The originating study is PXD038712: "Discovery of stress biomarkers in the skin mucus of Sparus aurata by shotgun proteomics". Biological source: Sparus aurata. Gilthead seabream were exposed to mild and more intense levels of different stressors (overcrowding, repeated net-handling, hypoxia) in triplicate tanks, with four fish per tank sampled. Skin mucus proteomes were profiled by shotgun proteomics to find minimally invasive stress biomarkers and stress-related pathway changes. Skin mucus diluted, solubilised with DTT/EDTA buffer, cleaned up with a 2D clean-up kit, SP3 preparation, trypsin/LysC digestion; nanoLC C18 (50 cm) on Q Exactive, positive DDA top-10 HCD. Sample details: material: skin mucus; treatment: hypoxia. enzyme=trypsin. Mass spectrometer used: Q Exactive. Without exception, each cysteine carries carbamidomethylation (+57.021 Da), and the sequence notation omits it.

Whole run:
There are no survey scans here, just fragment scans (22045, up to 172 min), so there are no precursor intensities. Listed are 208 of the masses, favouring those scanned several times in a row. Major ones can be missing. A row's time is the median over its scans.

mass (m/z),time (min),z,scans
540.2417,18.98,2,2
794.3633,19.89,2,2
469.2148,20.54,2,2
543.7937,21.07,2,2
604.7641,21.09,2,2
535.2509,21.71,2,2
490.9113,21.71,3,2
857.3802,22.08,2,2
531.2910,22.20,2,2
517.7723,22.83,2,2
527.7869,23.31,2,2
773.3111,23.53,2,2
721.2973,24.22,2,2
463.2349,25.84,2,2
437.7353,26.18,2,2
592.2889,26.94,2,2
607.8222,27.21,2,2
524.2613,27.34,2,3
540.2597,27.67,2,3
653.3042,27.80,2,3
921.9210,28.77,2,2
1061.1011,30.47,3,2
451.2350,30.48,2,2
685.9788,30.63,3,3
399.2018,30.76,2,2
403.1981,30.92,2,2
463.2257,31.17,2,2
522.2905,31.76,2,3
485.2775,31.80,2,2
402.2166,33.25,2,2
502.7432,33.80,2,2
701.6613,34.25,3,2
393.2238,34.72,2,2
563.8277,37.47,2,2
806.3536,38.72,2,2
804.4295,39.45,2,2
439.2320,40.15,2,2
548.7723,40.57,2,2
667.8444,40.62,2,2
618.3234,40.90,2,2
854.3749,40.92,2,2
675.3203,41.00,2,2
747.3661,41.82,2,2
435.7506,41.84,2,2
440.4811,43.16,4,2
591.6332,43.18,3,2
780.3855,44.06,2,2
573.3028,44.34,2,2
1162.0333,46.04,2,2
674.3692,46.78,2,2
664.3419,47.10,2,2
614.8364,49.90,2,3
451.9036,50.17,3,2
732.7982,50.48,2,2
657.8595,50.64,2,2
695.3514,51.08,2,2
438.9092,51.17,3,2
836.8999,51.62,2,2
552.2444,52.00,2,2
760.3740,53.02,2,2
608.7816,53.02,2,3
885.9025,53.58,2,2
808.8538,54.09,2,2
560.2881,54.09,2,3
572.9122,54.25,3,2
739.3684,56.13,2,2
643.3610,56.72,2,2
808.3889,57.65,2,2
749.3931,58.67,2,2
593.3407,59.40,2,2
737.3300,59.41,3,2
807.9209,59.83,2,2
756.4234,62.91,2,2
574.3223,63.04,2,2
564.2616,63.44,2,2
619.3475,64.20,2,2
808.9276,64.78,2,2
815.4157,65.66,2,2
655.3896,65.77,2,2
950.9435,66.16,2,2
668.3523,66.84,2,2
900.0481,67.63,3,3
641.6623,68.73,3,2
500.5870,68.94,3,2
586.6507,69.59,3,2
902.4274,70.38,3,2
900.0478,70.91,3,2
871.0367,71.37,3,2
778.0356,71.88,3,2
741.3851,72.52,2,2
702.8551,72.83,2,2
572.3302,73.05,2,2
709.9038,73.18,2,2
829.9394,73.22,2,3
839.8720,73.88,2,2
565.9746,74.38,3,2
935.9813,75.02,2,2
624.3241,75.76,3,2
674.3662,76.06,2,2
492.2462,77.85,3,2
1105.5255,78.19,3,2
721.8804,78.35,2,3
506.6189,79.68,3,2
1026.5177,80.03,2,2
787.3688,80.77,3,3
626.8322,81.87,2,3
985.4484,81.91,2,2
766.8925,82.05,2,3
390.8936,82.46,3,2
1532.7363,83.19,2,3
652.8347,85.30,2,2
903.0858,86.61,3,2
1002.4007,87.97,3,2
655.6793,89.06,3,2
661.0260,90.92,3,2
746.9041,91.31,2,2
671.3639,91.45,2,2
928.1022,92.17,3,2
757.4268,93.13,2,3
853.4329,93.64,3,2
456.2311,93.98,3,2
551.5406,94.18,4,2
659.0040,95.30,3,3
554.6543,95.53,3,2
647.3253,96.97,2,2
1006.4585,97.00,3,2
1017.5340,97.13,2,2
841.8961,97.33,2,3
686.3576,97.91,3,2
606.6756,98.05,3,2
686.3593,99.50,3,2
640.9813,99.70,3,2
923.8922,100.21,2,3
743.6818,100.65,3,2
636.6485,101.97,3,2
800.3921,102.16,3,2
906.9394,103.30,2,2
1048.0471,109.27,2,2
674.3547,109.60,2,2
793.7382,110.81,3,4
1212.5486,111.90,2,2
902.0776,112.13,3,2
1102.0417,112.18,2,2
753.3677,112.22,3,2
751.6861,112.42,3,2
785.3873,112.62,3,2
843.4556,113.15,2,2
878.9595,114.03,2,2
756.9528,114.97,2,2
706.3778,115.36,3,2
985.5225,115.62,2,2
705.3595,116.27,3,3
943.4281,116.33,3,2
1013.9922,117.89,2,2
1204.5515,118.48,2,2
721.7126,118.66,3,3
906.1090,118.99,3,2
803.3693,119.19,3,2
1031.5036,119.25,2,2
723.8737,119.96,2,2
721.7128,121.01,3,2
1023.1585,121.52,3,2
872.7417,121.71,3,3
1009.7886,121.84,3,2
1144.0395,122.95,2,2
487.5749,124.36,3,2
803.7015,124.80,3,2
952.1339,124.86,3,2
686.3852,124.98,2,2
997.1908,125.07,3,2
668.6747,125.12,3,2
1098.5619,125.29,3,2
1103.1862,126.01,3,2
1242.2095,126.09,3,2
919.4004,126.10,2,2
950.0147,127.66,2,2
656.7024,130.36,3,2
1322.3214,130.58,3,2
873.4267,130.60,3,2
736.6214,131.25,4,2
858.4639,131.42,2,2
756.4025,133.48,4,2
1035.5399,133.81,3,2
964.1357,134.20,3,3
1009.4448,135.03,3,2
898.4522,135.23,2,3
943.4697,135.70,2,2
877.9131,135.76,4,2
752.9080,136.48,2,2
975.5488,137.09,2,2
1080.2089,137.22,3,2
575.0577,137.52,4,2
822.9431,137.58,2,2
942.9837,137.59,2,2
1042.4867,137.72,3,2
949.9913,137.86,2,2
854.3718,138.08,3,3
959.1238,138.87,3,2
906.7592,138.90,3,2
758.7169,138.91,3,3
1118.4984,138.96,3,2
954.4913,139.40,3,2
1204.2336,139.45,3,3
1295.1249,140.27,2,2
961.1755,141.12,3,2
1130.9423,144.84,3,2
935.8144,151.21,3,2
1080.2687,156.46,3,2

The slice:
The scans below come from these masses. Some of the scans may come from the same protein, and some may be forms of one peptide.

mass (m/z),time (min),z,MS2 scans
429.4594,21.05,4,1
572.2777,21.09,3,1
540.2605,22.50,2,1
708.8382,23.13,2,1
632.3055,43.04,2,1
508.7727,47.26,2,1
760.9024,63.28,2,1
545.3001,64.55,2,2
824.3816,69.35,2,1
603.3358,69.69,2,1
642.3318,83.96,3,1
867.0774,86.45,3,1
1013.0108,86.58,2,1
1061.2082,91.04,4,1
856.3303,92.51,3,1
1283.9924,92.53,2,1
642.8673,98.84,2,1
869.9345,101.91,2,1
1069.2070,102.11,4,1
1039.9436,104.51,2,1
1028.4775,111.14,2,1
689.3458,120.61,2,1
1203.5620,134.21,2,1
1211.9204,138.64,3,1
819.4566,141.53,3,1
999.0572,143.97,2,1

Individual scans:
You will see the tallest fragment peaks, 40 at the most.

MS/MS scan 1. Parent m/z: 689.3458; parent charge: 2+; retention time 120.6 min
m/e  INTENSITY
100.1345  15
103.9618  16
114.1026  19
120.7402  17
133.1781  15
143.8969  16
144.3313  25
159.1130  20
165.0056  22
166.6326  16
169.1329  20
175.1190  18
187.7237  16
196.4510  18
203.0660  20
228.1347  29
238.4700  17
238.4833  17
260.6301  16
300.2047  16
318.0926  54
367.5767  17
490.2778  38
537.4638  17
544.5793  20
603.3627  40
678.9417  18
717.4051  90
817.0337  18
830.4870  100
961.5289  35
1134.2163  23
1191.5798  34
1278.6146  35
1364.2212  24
Labelled peaks:
ion	m/z
y1 +R	175.1190
y4 +MAL	490.2778
y5 +L	603.3627
y6 +N	717.4051
y7 +L	830.4870
y8 +M	961.5289
y10 +DD	1191.5798
y11 +S	1278.6146
a2	159.1130
internal SD	203.0660
internal LN	228.1347
internal SDD	318.0926
Best candidate: VSDDMLNLMALR, secure

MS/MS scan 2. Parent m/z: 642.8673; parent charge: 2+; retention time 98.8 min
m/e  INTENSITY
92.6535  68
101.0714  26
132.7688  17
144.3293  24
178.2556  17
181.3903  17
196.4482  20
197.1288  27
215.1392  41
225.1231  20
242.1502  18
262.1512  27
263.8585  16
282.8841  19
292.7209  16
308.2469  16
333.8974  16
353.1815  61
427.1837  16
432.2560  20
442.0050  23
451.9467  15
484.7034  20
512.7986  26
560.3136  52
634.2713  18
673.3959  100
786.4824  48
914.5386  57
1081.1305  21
Labelled peaks:
ion	m/z
y2 +SR	262.1512
y4 +AV	432.2560
y5 +Q	560.3136
y6 +L	673.3959
y7 +L	786.4824
y8 +Q	914.5386
y9-H2O(2+)	512.7986
b2-H2O	225.1231
b3-H2O	353.1815
a2	215.1392
internal LQ	242.1502
imm. Q	101.0714
Best candidate: ELQQLLQAVSR, secure

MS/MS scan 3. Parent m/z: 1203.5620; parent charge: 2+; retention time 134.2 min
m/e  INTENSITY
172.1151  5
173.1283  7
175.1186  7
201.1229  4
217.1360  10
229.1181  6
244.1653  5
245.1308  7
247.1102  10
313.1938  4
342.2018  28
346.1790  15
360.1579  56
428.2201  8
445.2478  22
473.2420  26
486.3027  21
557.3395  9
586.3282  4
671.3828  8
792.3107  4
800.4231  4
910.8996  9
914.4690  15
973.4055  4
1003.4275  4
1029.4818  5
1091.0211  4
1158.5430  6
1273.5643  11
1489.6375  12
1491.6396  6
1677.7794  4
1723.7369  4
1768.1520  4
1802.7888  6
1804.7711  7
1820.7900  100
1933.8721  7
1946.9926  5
Labelled peaks:
ion	m/z
y1 +R	175.1186
y4 +PTI	486.3027
y5 +A	557.3395
y6 +N	671.3828
y7 +E	800.4231
y8 +N	914.4690
y10 +ED	1158.5430
y11 +D	1273.5643
y13 +SE	1489.6375
y15 +SF	1723.7369
y16 +P	1820.7900
y16(2+)	910.8996
y17 +L	1933.8721
b2 +ML	245.1308
b3 +D	360.1579
b4 +L	473.2420
b5 +L	586.3282
y16-H2O	1802.7888
a2	217.1360
a4	445.2478
internal LD-CO	201.1229
internal LD	229.1181
internal LDL	342.2018
Best candidate: MLDLLPSFSEDEDNENAPTIR, secure

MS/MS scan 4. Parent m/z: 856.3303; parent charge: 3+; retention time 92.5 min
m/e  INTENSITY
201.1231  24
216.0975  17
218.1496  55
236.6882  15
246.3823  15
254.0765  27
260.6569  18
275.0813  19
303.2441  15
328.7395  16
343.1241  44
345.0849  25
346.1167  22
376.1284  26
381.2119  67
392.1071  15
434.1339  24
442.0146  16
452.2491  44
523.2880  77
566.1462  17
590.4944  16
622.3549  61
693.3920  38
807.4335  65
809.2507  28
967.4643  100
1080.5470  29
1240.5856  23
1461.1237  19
Labelled peaks:
ion	m/z
y2 +AK	218.1496
y3 +Y	381.2119
y4 +A	452.2491
y5 +A	523.2880
y6 +V	622.3549
y7 +A	693.3920
y8 +N	807.4335
y9 +C	967.4643
y10 +L	1080.5470
y11 +C	1240.5856
b4	434.1339
b7 +CNT	809.2507
y2-NH3	201.1231
b3-H2O	345.0849
internal NT	216.0975
internal CN	275.0813
internal ACN	346.1167
internal CNT	376.1284
internal CAC	392.1071
Best candidate: DSCACNTGGDCECLCNAVAAYAK, secure

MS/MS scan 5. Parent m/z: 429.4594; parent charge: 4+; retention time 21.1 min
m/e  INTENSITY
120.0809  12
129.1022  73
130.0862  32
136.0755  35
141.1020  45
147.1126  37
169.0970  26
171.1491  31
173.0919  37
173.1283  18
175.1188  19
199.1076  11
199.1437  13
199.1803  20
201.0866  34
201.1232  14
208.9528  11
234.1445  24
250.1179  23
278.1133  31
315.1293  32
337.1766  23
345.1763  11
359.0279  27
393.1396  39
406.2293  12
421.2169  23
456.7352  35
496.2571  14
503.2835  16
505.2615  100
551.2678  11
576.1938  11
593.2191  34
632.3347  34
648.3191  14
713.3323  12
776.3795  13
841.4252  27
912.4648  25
Labelled peaks:
ion	m/z
y1 +K	147.1126
y2 +S	234.1445
y7	841.4252
y7(2+)	421.2169
y8 +A	912.4648
y8(2+)	456.7352
y9(2+) +P	505.2615
y9(3+)	337.1766
b2 +AE	201.0866
b3 +N	315.1293
b5 +YD	593.2191
y1-H2O	129.1022
y1-NH3	130.0862
y3-NH3	345.1763
y9-H2O(2+)	496.2571
b5-NH3	576.1938
a2	173.0919
internal PA-CO	141.1020
internal PA	169.0970
internal NY-CO	250.1179
internal NY	278.1133
internal NYD	393.1396
internal PAADRH	648.3191
imm. Y	136.0755
Best candidate: AENYDIPAADRHQSK, secure

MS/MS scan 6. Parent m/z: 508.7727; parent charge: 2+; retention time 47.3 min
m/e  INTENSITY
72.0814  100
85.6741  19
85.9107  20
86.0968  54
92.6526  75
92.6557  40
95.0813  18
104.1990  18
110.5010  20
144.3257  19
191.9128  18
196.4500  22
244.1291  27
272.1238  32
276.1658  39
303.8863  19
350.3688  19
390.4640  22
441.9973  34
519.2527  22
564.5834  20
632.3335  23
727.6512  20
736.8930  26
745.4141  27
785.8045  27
Labelled peaks:
ion	m/z
y2 +TR	276.1658
y5 +GAD	519.2527
y6 +L	632.3335
y7 +I	745.4141
b3 +DGV	272.1238
a3	244.1291
imm. V	72.0814
imm. L/I	86.0968
Best candidate: DGVILGADTR, probable

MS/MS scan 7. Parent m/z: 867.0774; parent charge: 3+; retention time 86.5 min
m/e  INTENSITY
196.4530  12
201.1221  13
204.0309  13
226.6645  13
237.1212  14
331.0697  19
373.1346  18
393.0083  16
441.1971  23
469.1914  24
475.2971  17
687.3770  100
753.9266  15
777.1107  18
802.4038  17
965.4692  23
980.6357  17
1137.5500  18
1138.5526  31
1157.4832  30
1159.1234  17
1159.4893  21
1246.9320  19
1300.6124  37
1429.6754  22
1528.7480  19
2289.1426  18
Labelled peaks:
ion	m/z
y4	475.2971
y6 +PD	687.3770
y7 +D	802.4038
y8 +Y	965.4692
y10 +TA	1137.5500
y11 +Y	1300.6124
b3 +QED	373.1346
b4-NH3	469.1914
Best candidate: QEDLAVDSDVVQYTAYDPDTARK, probable

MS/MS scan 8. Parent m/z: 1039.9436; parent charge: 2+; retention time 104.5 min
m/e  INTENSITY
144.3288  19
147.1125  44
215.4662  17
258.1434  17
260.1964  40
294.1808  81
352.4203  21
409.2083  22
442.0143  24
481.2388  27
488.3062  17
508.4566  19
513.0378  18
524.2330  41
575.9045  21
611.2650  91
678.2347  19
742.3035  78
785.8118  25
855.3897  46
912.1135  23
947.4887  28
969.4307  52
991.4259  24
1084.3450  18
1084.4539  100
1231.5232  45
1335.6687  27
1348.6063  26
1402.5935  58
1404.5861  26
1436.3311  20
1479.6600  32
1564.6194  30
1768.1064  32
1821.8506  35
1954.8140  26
Labelled peaks:
ion	m/z
y1 +K	147.1125
y2 +F	294.1808
y3 +D	409.2083
y4 +D	524.2330
y5 +S	611.2650
y6 +M	742.3035
y7 +I	855.3897
y8 +N	969.4307
y9 +N(deam)	1084.4539
y10 +F	1231.5232
y12 +GN	1402.5935
internal SGL	258.1434
Best candidate: GTTSGLCGNFN(deam)NIMSDDFK, probable; else GTTSGLCGNFNN(deam)IMSDDFK, outside chance

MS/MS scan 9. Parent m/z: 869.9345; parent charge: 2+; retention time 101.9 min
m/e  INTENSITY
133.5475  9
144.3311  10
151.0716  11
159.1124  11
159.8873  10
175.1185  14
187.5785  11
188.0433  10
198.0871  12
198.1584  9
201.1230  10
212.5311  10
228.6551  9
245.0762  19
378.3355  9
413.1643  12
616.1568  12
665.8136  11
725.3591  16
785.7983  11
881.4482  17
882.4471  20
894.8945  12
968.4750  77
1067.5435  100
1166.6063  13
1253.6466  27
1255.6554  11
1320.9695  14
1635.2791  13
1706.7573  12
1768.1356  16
Labelled peaks:
ion	m/z
y1 +R	175.1185
y6	725.3591
y8 +GV	881.4482
y9 +S	968.4750
y10 +V	1067.5435
y11 +V	1166.6063
y12 +S	1253.6466
b2 +ED	245.0762
internal VT	201.1230
Best candidate: EDIQSVVSGVTTAYNR, secure

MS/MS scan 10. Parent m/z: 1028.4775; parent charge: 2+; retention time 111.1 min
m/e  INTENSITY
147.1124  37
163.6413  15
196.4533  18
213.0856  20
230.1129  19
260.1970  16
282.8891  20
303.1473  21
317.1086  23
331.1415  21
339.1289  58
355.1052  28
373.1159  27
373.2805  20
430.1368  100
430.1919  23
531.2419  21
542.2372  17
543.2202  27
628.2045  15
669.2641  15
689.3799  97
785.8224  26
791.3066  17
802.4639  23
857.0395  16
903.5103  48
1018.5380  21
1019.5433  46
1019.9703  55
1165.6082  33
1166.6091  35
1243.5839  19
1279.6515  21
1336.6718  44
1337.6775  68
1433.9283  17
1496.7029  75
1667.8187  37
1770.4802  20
Labelled peaks:
ion	m/z
y1 +K	147.1124
y2 +I	260.1970
y3 +L	373.2805
y6 +SND	689.3799
y7 +I	802.4639
y8 +T	903.5103
y9 +D	1018.5380
y10 +F	1165.6082
y11 +N	1279.6515
y12 +G	1336.6718
y13 +C	1496.7029
b2 +QT	230.1129
b2-NH3	213.0856
b3-NH3	373.1159
b4-NH3	430.1368
b5-H2O	542.2372
b5-NH3	543.2202
precursor-NH3(2+)	1019.9703
internal SND	317.1086
internal CGL	331.1415
internal ISND	430.1919
y10 iso1	1166.6091
y12 iso1	1337.6775
Best candidate: QTCGLCGNFDTISNDLIK, secure

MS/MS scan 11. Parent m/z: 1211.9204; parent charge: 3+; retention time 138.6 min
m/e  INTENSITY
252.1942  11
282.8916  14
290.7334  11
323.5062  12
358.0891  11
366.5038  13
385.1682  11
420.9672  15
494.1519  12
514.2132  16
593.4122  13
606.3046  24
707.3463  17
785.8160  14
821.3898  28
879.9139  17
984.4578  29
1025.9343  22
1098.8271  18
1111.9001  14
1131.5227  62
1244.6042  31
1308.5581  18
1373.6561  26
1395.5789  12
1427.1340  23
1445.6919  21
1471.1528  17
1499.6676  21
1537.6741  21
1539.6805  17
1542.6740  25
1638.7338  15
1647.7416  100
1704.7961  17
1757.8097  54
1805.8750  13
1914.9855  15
Labelled peaks:
ion	m/z
y5	606.3046
y6 +T	707.3463
y7 +N	821.3898
y8 +Y	984.4578
y9 +F	1131.5227
y10 +I	1244.6042
y11 +E	1373.6561
y15	1757.8097
y25(2+)	1427.1340
y28(2+) +SGS	1542.6740
y30(2+) +PL	1647.7416
y30(3+)	1098.8271
y30-H2O(2+)	1638.7338
internal PSEA	385.1682
internal PSEAE	514.2132
Best candidate: ILIPLSGSSGETNEVQQTPSEAEIFYNTTGCLR + a sodium ion in place of a proton (+21.982 Da) (site open), uncertain

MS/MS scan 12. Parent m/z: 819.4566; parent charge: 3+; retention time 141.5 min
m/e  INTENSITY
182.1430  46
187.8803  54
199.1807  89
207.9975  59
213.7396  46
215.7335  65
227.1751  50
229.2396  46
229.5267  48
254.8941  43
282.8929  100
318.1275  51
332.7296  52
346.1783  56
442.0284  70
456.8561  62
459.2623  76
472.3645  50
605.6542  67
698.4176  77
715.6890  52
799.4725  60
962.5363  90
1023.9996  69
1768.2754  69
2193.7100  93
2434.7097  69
Labelled peaks:
ion	m/z
y7	698.4176
y8 +T	799.4725
y9 +Y	962.5363
b2 +II	227.1751
b4 +TM	459.2623
a2	199.1807
internal ITM	346.1783
Best candidate: IITMLPSSPNVIEVYTGPNGILK, uncertain

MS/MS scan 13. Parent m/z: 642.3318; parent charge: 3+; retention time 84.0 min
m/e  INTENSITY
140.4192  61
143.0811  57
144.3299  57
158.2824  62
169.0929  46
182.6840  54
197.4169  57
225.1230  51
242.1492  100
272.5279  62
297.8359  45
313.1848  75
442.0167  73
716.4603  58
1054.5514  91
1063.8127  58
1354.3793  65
Labelled peaks:
ion	m/z
y10	1054.5514
b2 +LQ	242.1492
b3 +A	313.1848
b2-NH3	225.1230
Best candidate: LQAALDMQSGIIHAAEEK, uncertain

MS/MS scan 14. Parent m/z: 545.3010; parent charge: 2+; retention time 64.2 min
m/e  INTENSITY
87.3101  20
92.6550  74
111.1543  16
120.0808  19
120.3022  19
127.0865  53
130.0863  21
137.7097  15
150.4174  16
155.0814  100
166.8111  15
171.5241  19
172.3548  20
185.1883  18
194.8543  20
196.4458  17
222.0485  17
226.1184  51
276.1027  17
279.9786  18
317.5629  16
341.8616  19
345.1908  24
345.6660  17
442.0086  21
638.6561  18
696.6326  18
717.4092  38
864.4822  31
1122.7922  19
Labelled peaks:
ion	m/z
y7	717.4092
y8 +F	864.4822
b2 +GP	155.0814
b3 +A	226.1184
y1-NH3	130.0863
a2	127.0865
imm. F	120.0808
Best candidate: GPAFGLTAEVK, probable

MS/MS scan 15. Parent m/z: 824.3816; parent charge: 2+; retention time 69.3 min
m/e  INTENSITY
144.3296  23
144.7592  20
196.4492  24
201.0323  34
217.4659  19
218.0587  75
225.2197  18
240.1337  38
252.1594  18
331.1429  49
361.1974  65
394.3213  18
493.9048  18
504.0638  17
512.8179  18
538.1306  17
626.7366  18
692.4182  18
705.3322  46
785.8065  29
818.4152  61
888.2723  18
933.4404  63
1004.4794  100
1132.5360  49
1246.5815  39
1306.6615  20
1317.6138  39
Labelled peaks:
ion	m/z
y2 +WR	361.1974
y5 +NTE	705.3322
y6 +L	818.4152
y7 +D	933.4404
y8 +A	1004.4794
y9 +Q	1132.5360
y10 +N	1246.5815
y11 +A	1317.6138
b2 +GC	218.0587
b3 +L	331.1429
Best candidate: GCLANQADLNTEWR, secure

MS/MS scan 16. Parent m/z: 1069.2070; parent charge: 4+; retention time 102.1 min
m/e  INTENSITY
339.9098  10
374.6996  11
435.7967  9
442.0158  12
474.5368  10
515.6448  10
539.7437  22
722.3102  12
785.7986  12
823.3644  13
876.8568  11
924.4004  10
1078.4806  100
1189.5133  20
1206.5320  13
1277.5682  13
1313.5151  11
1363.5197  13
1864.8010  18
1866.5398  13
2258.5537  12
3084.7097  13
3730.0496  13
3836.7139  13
Labelled peaks:
ion	m/z
y6	722.3102
y7 +T	823.3644
y8 +T	924.4004
y10 +PG	1078.4806
y10(2+)	539.7437
y11 +Q	1206.5320
y12 +A	1277.5682
y11-NH3	1189.5133
Best candidate: QGALSCSGGTKPSSPSCM(ox)APM(ox)VYFDCSTAQPGTTGTECQK, uncertain

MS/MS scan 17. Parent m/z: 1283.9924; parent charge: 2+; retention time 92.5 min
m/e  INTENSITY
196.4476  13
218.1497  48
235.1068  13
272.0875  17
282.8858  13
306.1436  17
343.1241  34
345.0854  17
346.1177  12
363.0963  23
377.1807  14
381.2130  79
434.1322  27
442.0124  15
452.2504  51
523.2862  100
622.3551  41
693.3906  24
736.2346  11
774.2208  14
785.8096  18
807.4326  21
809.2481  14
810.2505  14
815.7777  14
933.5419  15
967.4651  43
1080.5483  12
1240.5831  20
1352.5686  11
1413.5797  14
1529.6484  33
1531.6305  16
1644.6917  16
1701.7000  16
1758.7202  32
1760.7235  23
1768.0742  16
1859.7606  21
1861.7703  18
The same neutral mass as scan 4, at another charge and at about the same time. The peaks in common include that scan's y4, y5, y6, y7, y8, y9, y10 and y11.
Labelled peaks:
ion	m/z
y2 +AK	218.1497
y3 +Y	381.2130
y4 +A	452.2504
y5 +A	523.2862
y6 +V	622.3551
y7 +A	693.3906
y8 +N	807.4326
y9 +C	967.4651
y10 +L	1080.5483
y11 +C	1240.5831
y13 +CE	1529.6484
y14 +D	1644.6917
y15 +G	1701.7000
y16 +G	1758.7202
y17 +T	1859.7606
b3 +DSC	363.0963
b4 +A	434.1322
b7 +CNT	809.2481
b3-H2O	345.0854
internal AY	235.1068
internal AAY	306.1436
internal ACN	346.1177
internal AAYA	377.1807
b7 iso1	810.2505
Best candidate: DSCACNTGGDCECLCNAVAAYAK, secure

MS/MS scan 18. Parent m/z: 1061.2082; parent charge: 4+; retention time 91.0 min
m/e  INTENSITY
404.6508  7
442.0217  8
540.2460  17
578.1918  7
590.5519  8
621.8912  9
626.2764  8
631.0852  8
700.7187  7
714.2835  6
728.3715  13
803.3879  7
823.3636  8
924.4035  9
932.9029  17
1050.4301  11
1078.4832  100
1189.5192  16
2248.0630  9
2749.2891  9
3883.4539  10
Labelled peaks:
ion	m/z
y7	823.3636
y8 +T	924.4035
y10 +PG	1078.4832
y21(2+)	1189.5192
b19(2+)	932.9029
Best candidate: QGALSCSGGTKPSSPSCMAPMVYFDCSTAQPGTTGTECQK, uncertain

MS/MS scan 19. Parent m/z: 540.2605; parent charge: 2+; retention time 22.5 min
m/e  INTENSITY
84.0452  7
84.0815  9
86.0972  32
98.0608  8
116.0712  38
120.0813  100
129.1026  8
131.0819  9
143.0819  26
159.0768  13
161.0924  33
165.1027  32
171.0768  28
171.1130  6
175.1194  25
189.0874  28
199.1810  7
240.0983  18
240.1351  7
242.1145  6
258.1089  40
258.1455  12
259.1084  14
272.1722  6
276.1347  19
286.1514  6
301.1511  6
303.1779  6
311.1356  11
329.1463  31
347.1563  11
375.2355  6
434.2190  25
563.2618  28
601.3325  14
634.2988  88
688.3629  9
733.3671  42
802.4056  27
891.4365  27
Labelled peaks:
ion	m/z
y1 +R	175.1194
y2 +Q	303.1779
y3 +M	434.2190
y4 +E	563.2618
y5 +A	634.2988
y6 +V	733.3671
y8 +SA	891.4365
b2 +ST	189.0874
b4 +SA	347.1563
y2-NH3	286.1514
b2-H2O	171.0768
b3-H2O	258.1089
b4-H2O	329.1463
a2	161.0924
internal SA-CO	131.0819
internal SA	159.0768
internal AV	171.1130
internal SAV-H2O	240.1351
internal SAV	258.1455
imm. E-H2O	84.0452
Best candidate: STSAVAEMQR, secure
Apparently also in the isolation window: FQNSPEVTR (2+), giving b2 276.1347, y3 375.2355, y5 601.3325, y6 688.3629, y7 802.4056

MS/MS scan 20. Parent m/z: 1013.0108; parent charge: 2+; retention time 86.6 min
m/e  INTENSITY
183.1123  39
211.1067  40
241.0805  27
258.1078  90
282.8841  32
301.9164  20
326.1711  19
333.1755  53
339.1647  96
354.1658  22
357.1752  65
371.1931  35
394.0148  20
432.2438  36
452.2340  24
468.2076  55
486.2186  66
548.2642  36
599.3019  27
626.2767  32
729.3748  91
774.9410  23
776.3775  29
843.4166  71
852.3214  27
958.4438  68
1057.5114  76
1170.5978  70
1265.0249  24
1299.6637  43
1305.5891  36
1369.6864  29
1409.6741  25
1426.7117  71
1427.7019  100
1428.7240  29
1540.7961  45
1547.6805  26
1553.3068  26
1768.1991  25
Labelled peaks:
ion	m/z
y3 +ADK	333.1755
y4 +V	432.2438
y7 +PAE	729.3748
y8 +N	843.4166
y9 +D	958.4438
y10 +V	1057.5114
y11 +I	1170.5978
y13 +AQ	1369.6864
y14 +G	1426.7117
b3 +EVQ	357.1752
b4 +E	486.2186
b5 +L	599.3019
y14-NH3	1409.6741
b2-H2O	211.1067
b3-H2O	339.1647
b4-H2O	468.2076
internal QE	258.1078
internal QEL	371.1931
Best candidate: EVQELGAQIVDNPAEVADK, secure

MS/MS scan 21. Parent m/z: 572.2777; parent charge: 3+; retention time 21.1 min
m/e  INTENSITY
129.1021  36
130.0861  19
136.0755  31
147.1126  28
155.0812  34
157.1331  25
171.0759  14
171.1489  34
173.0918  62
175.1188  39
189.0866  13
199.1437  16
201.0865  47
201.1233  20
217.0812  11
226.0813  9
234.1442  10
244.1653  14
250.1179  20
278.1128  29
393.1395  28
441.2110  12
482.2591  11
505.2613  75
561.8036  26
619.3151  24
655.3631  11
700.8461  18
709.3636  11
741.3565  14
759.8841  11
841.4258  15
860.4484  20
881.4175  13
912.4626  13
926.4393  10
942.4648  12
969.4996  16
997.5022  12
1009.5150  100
Same neutral mass as scan 5, in a different charge state and at about the same time. Recurring here: that scan's b2, y1, y2, y7, y8 and y9(2+).
Labelled peaks:
ion	m/z
y1 +K	147.1126
y2 +S	234.1442
y5 +RHQ	655.3631
y7 +AD	841.4258
y8 +A	912.4626
y9 +P	1009.5150
y9(2+)	505.2613
y10(2+) +I	561.8036
y11(2+) +D	619.3151
y12(2+) +Y	700.8461
b2 +AE	201.0865
y1-H2O	129.1021
y1-NH3	130.0861
a2	173.0918
internal NY-CO	250.1179
internal NY	278.1128
internal NYD	393.1395
imm. Y	136.0755
Best candidate: AENYDIPAADRHQSK, secure

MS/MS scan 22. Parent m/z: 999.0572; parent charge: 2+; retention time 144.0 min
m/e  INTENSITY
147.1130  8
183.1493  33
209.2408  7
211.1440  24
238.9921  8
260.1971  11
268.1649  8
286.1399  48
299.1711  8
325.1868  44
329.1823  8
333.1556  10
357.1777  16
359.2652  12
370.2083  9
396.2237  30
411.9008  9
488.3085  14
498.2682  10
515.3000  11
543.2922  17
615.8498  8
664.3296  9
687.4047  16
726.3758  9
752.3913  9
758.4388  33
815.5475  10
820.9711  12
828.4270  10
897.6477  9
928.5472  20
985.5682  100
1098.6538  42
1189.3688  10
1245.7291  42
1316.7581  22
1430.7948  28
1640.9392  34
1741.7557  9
Labelled peaks:
ion	m/z
y1 +K	147.1130
y2 +I	260.1971
y3 +V	359.2652
y4 +E	488.3085
y6 +AQ	687.4047
y7 +A	758.4388
y9 +GL	928.5472
y10 +G	985.5682
y11 +I	1098.6538
y12 +F	1245.7291
y13 +A	1316.7581
y14 +N	1430.7948
y16 +PI	1640.9392
y16(2+)	820.9711
b3 +GDL	286.1399
b4 +A	357.1777
b8	752.3913
b7-NH3	664.3296
a4	329.1823
internal PI-CO	183.1493
internal PI	211.1440
internal INA	299.1711
internal PIN	325.1868
internal NAF	333.1556
internal APIN	396.2237
internal PINAF	543.2922
Best candidate: GDLAPINAFIGGLAAQEVIK, secure

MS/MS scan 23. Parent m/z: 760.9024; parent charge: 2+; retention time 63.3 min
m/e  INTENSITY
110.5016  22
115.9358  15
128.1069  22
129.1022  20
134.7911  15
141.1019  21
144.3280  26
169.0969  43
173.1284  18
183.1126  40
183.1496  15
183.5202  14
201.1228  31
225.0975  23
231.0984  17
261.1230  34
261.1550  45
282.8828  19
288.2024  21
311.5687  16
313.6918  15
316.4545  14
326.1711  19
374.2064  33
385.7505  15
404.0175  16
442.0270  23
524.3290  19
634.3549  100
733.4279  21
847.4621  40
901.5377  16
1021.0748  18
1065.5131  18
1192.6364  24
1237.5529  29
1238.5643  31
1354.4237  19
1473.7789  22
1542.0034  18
Labelled peaks:
ion	m/z
y2 +NK	261.1550
y5 +PYL	634.3549
y6 +V	733.4279
y7 +N	847.4621
b2 +VT	201.1228
y1-H2O	129.1022
b2-H2O	183.1126
a2	173.1284
internal PYL	374.2064
Best candidate: VTEGTSVNVPYLNK, favoured; else VTEGTSVNVPYINK, outside chance

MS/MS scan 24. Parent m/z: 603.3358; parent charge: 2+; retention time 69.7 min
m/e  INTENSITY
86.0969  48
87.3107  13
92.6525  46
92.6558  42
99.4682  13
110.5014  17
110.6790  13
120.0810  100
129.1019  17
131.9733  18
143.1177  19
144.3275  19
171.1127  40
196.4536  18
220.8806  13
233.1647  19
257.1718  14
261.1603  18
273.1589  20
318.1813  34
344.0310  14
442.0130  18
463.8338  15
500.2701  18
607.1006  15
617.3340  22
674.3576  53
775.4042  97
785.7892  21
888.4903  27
Labelled peaks:
ion	m/z
y7	617.3340
y8 +G	674.3576
y9 +T	775.4042
y10 +I	888.4903
b2 +VA	171.1127
b3 +F	318.1813
a2	143.1177
internal FI-CO	233.1647
internal FI	261.1603
imm. L/I	86.0969
imm. F	120.0810
Best candidate: VAFITGGGTGLGR, probable

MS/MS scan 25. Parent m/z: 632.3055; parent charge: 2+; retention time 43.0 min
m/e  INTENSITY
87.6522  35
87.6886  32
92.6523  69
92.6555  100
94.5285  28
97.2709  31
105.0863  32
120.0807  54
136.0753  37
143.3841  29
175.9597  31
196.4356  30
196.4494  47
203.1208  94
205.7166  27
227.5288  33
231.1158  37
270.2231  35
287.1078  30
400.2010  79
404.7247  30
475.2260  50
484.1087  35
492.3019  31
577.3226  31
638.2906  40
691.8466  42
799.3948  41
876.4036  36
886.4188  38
Labelled peaks:
ion	m/z
y8	799.3948
y8(2+)	400.2010
y9 +S	886.4188
b2 +MV	231.1158
a2	203.1208
imm. F	120.0807
Best candidate: MVFSPADGSQPK, probable

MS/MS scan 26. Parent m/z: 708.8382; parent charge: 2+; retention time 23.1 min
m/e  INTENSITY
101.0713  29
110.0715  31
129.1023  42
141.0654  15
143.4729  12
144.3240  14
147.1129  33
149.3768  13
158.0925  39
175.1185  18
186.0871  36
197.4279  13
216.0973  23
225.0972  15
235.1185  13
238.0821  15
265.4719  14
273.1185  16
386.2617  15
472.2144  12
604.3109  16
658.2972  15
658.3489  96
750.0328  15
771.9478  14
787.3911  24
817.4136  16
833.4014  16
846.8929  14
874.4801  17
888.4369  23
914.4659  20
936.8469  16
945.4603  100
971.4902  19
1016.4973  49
Labelled peaks:
ion	m/z
y1 +R	175.1185
y6	658.3489
y7 +E	787.3911
y8 +T	888.4369
y9 +G	945.4603
y10 +A	1016.4973
b2 +NA	186.0871
b3 +S	273.1185
b5 +QA	472.2144
a2	158.0925
internal SQ	216.0973
imm. Q	101.0713
Best candidate: NASQAGTEPSDAIR, secure

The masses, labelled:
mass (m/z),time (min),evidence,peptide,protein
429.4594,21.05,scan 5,AENYDIPAADRHQSK,uba7
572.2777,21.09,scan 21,AENYDIPAADRHQSK,uba7
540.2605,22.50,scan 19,STSAVAEMQR,si:ch211-105c13.3
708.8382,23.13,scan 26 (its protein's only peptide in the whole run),NASQAGTEPSDAIR,TRIP13 (rests on one peptide)
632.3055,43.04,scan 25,MVFSPADGSQPK,IDH2
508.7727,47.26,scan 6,DGVILGADTR,PSMB10
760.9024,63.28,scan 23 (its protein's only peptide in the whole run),VTEGTSVNVPYLNK (I or L uncertain),"a variant or close relative of HLA class II histocompatibility antigen, DP alpha 1 chain-like (A0A671TW68) (rests on one peptide)"
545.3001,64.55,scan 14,GPAFGLTAEVK,cnn2
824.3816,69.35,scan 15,GCLANQADLNTEWR,GPC1
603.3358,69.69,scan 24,VAFITGGGTGLGR,DECR1
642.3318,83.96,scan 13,LQAALDMQSGIIHAAEEK (uncertain),"PSMD11, if the peptide is right"
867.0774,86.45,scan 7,QEDLAVDSDVVQYTAYDPDTARK,CDH1
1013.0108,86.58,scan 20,EVQELGAQIVDNPAEVADK,HIBADH
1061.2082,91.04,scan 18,QGALSCSGGTKPSSPSCMAPMVYFDCSTAQPGTTGTECQK (uncertain),"VWFD domain-containing protein (A0A671UB16), if the peptide is right"
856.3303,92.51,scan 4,DSCACNTGGDCECLCNAVAAYAK,VWFD domain-containing protein (A0A671UB16)
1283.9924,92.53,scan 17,DSCACNTGGDCECLCNAVAAYAK,VWFD domain-containing protein (A0A671UB16)
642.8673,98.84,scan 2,ELQQLLQAVSR,KTN1
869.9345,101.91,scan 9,EDIQSVVSGVTTAYNR,IQGAP1
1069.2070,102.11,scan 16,QGALSCSGGTKPSSPSCM(ox)APM(ox)VYFDCSTAQPGTTGTECQK (uncertain),"VWFD domain-containing protein (A0A671UB16), if the peptide is right"
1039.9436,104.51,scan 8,GTTSGLCGNFN(deam)NIMSDDFK (site uncertain),VWFD domain-containing protein (A0A671UB16)
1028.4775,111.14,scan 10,QTCGLCGNFDTISNDLIK,VWFD domain-containing protein (A0A671UB16)
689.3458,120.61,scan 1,VSDDMLNLMALR,Zgc:136872 (A0A671WTC6)
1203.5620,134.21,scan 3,MLDLLPSFSEDEDNENAPTIR,uba7
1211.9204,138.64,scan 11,ILIPLSGSSGETNEVQQTPSEAEIFYNTTGCLR with a sodium ion in place of a proton (+21.982 Da) (unlocalised) (only a guess),"PKP3, if the peptide is right"
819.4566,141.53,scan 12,IITMLPSSPNVIEVYTGPNGILK (uncertain),"HIBADH, if the peptide is right"
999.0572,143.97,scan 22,GDLAPINAFIGGLAAQEVIK,uba7

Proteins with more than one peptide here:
- Scans 3, 5, 21 and 22: 3 peptides of E1 ubiquitin-activating enzyme (uba7, A0A671XK77). These scans cover residues 343-362, 831-845 and 988-1008 of its 1012 residues.
- Scans 4, 8, 10 and 17: 3 peptides of VWFD domain-containing protein (A0A671UB16). These scans cover residues 129-146, 447-465 and 997-1019 of its 1468 residues. Scans 16 and 18 may belong here too.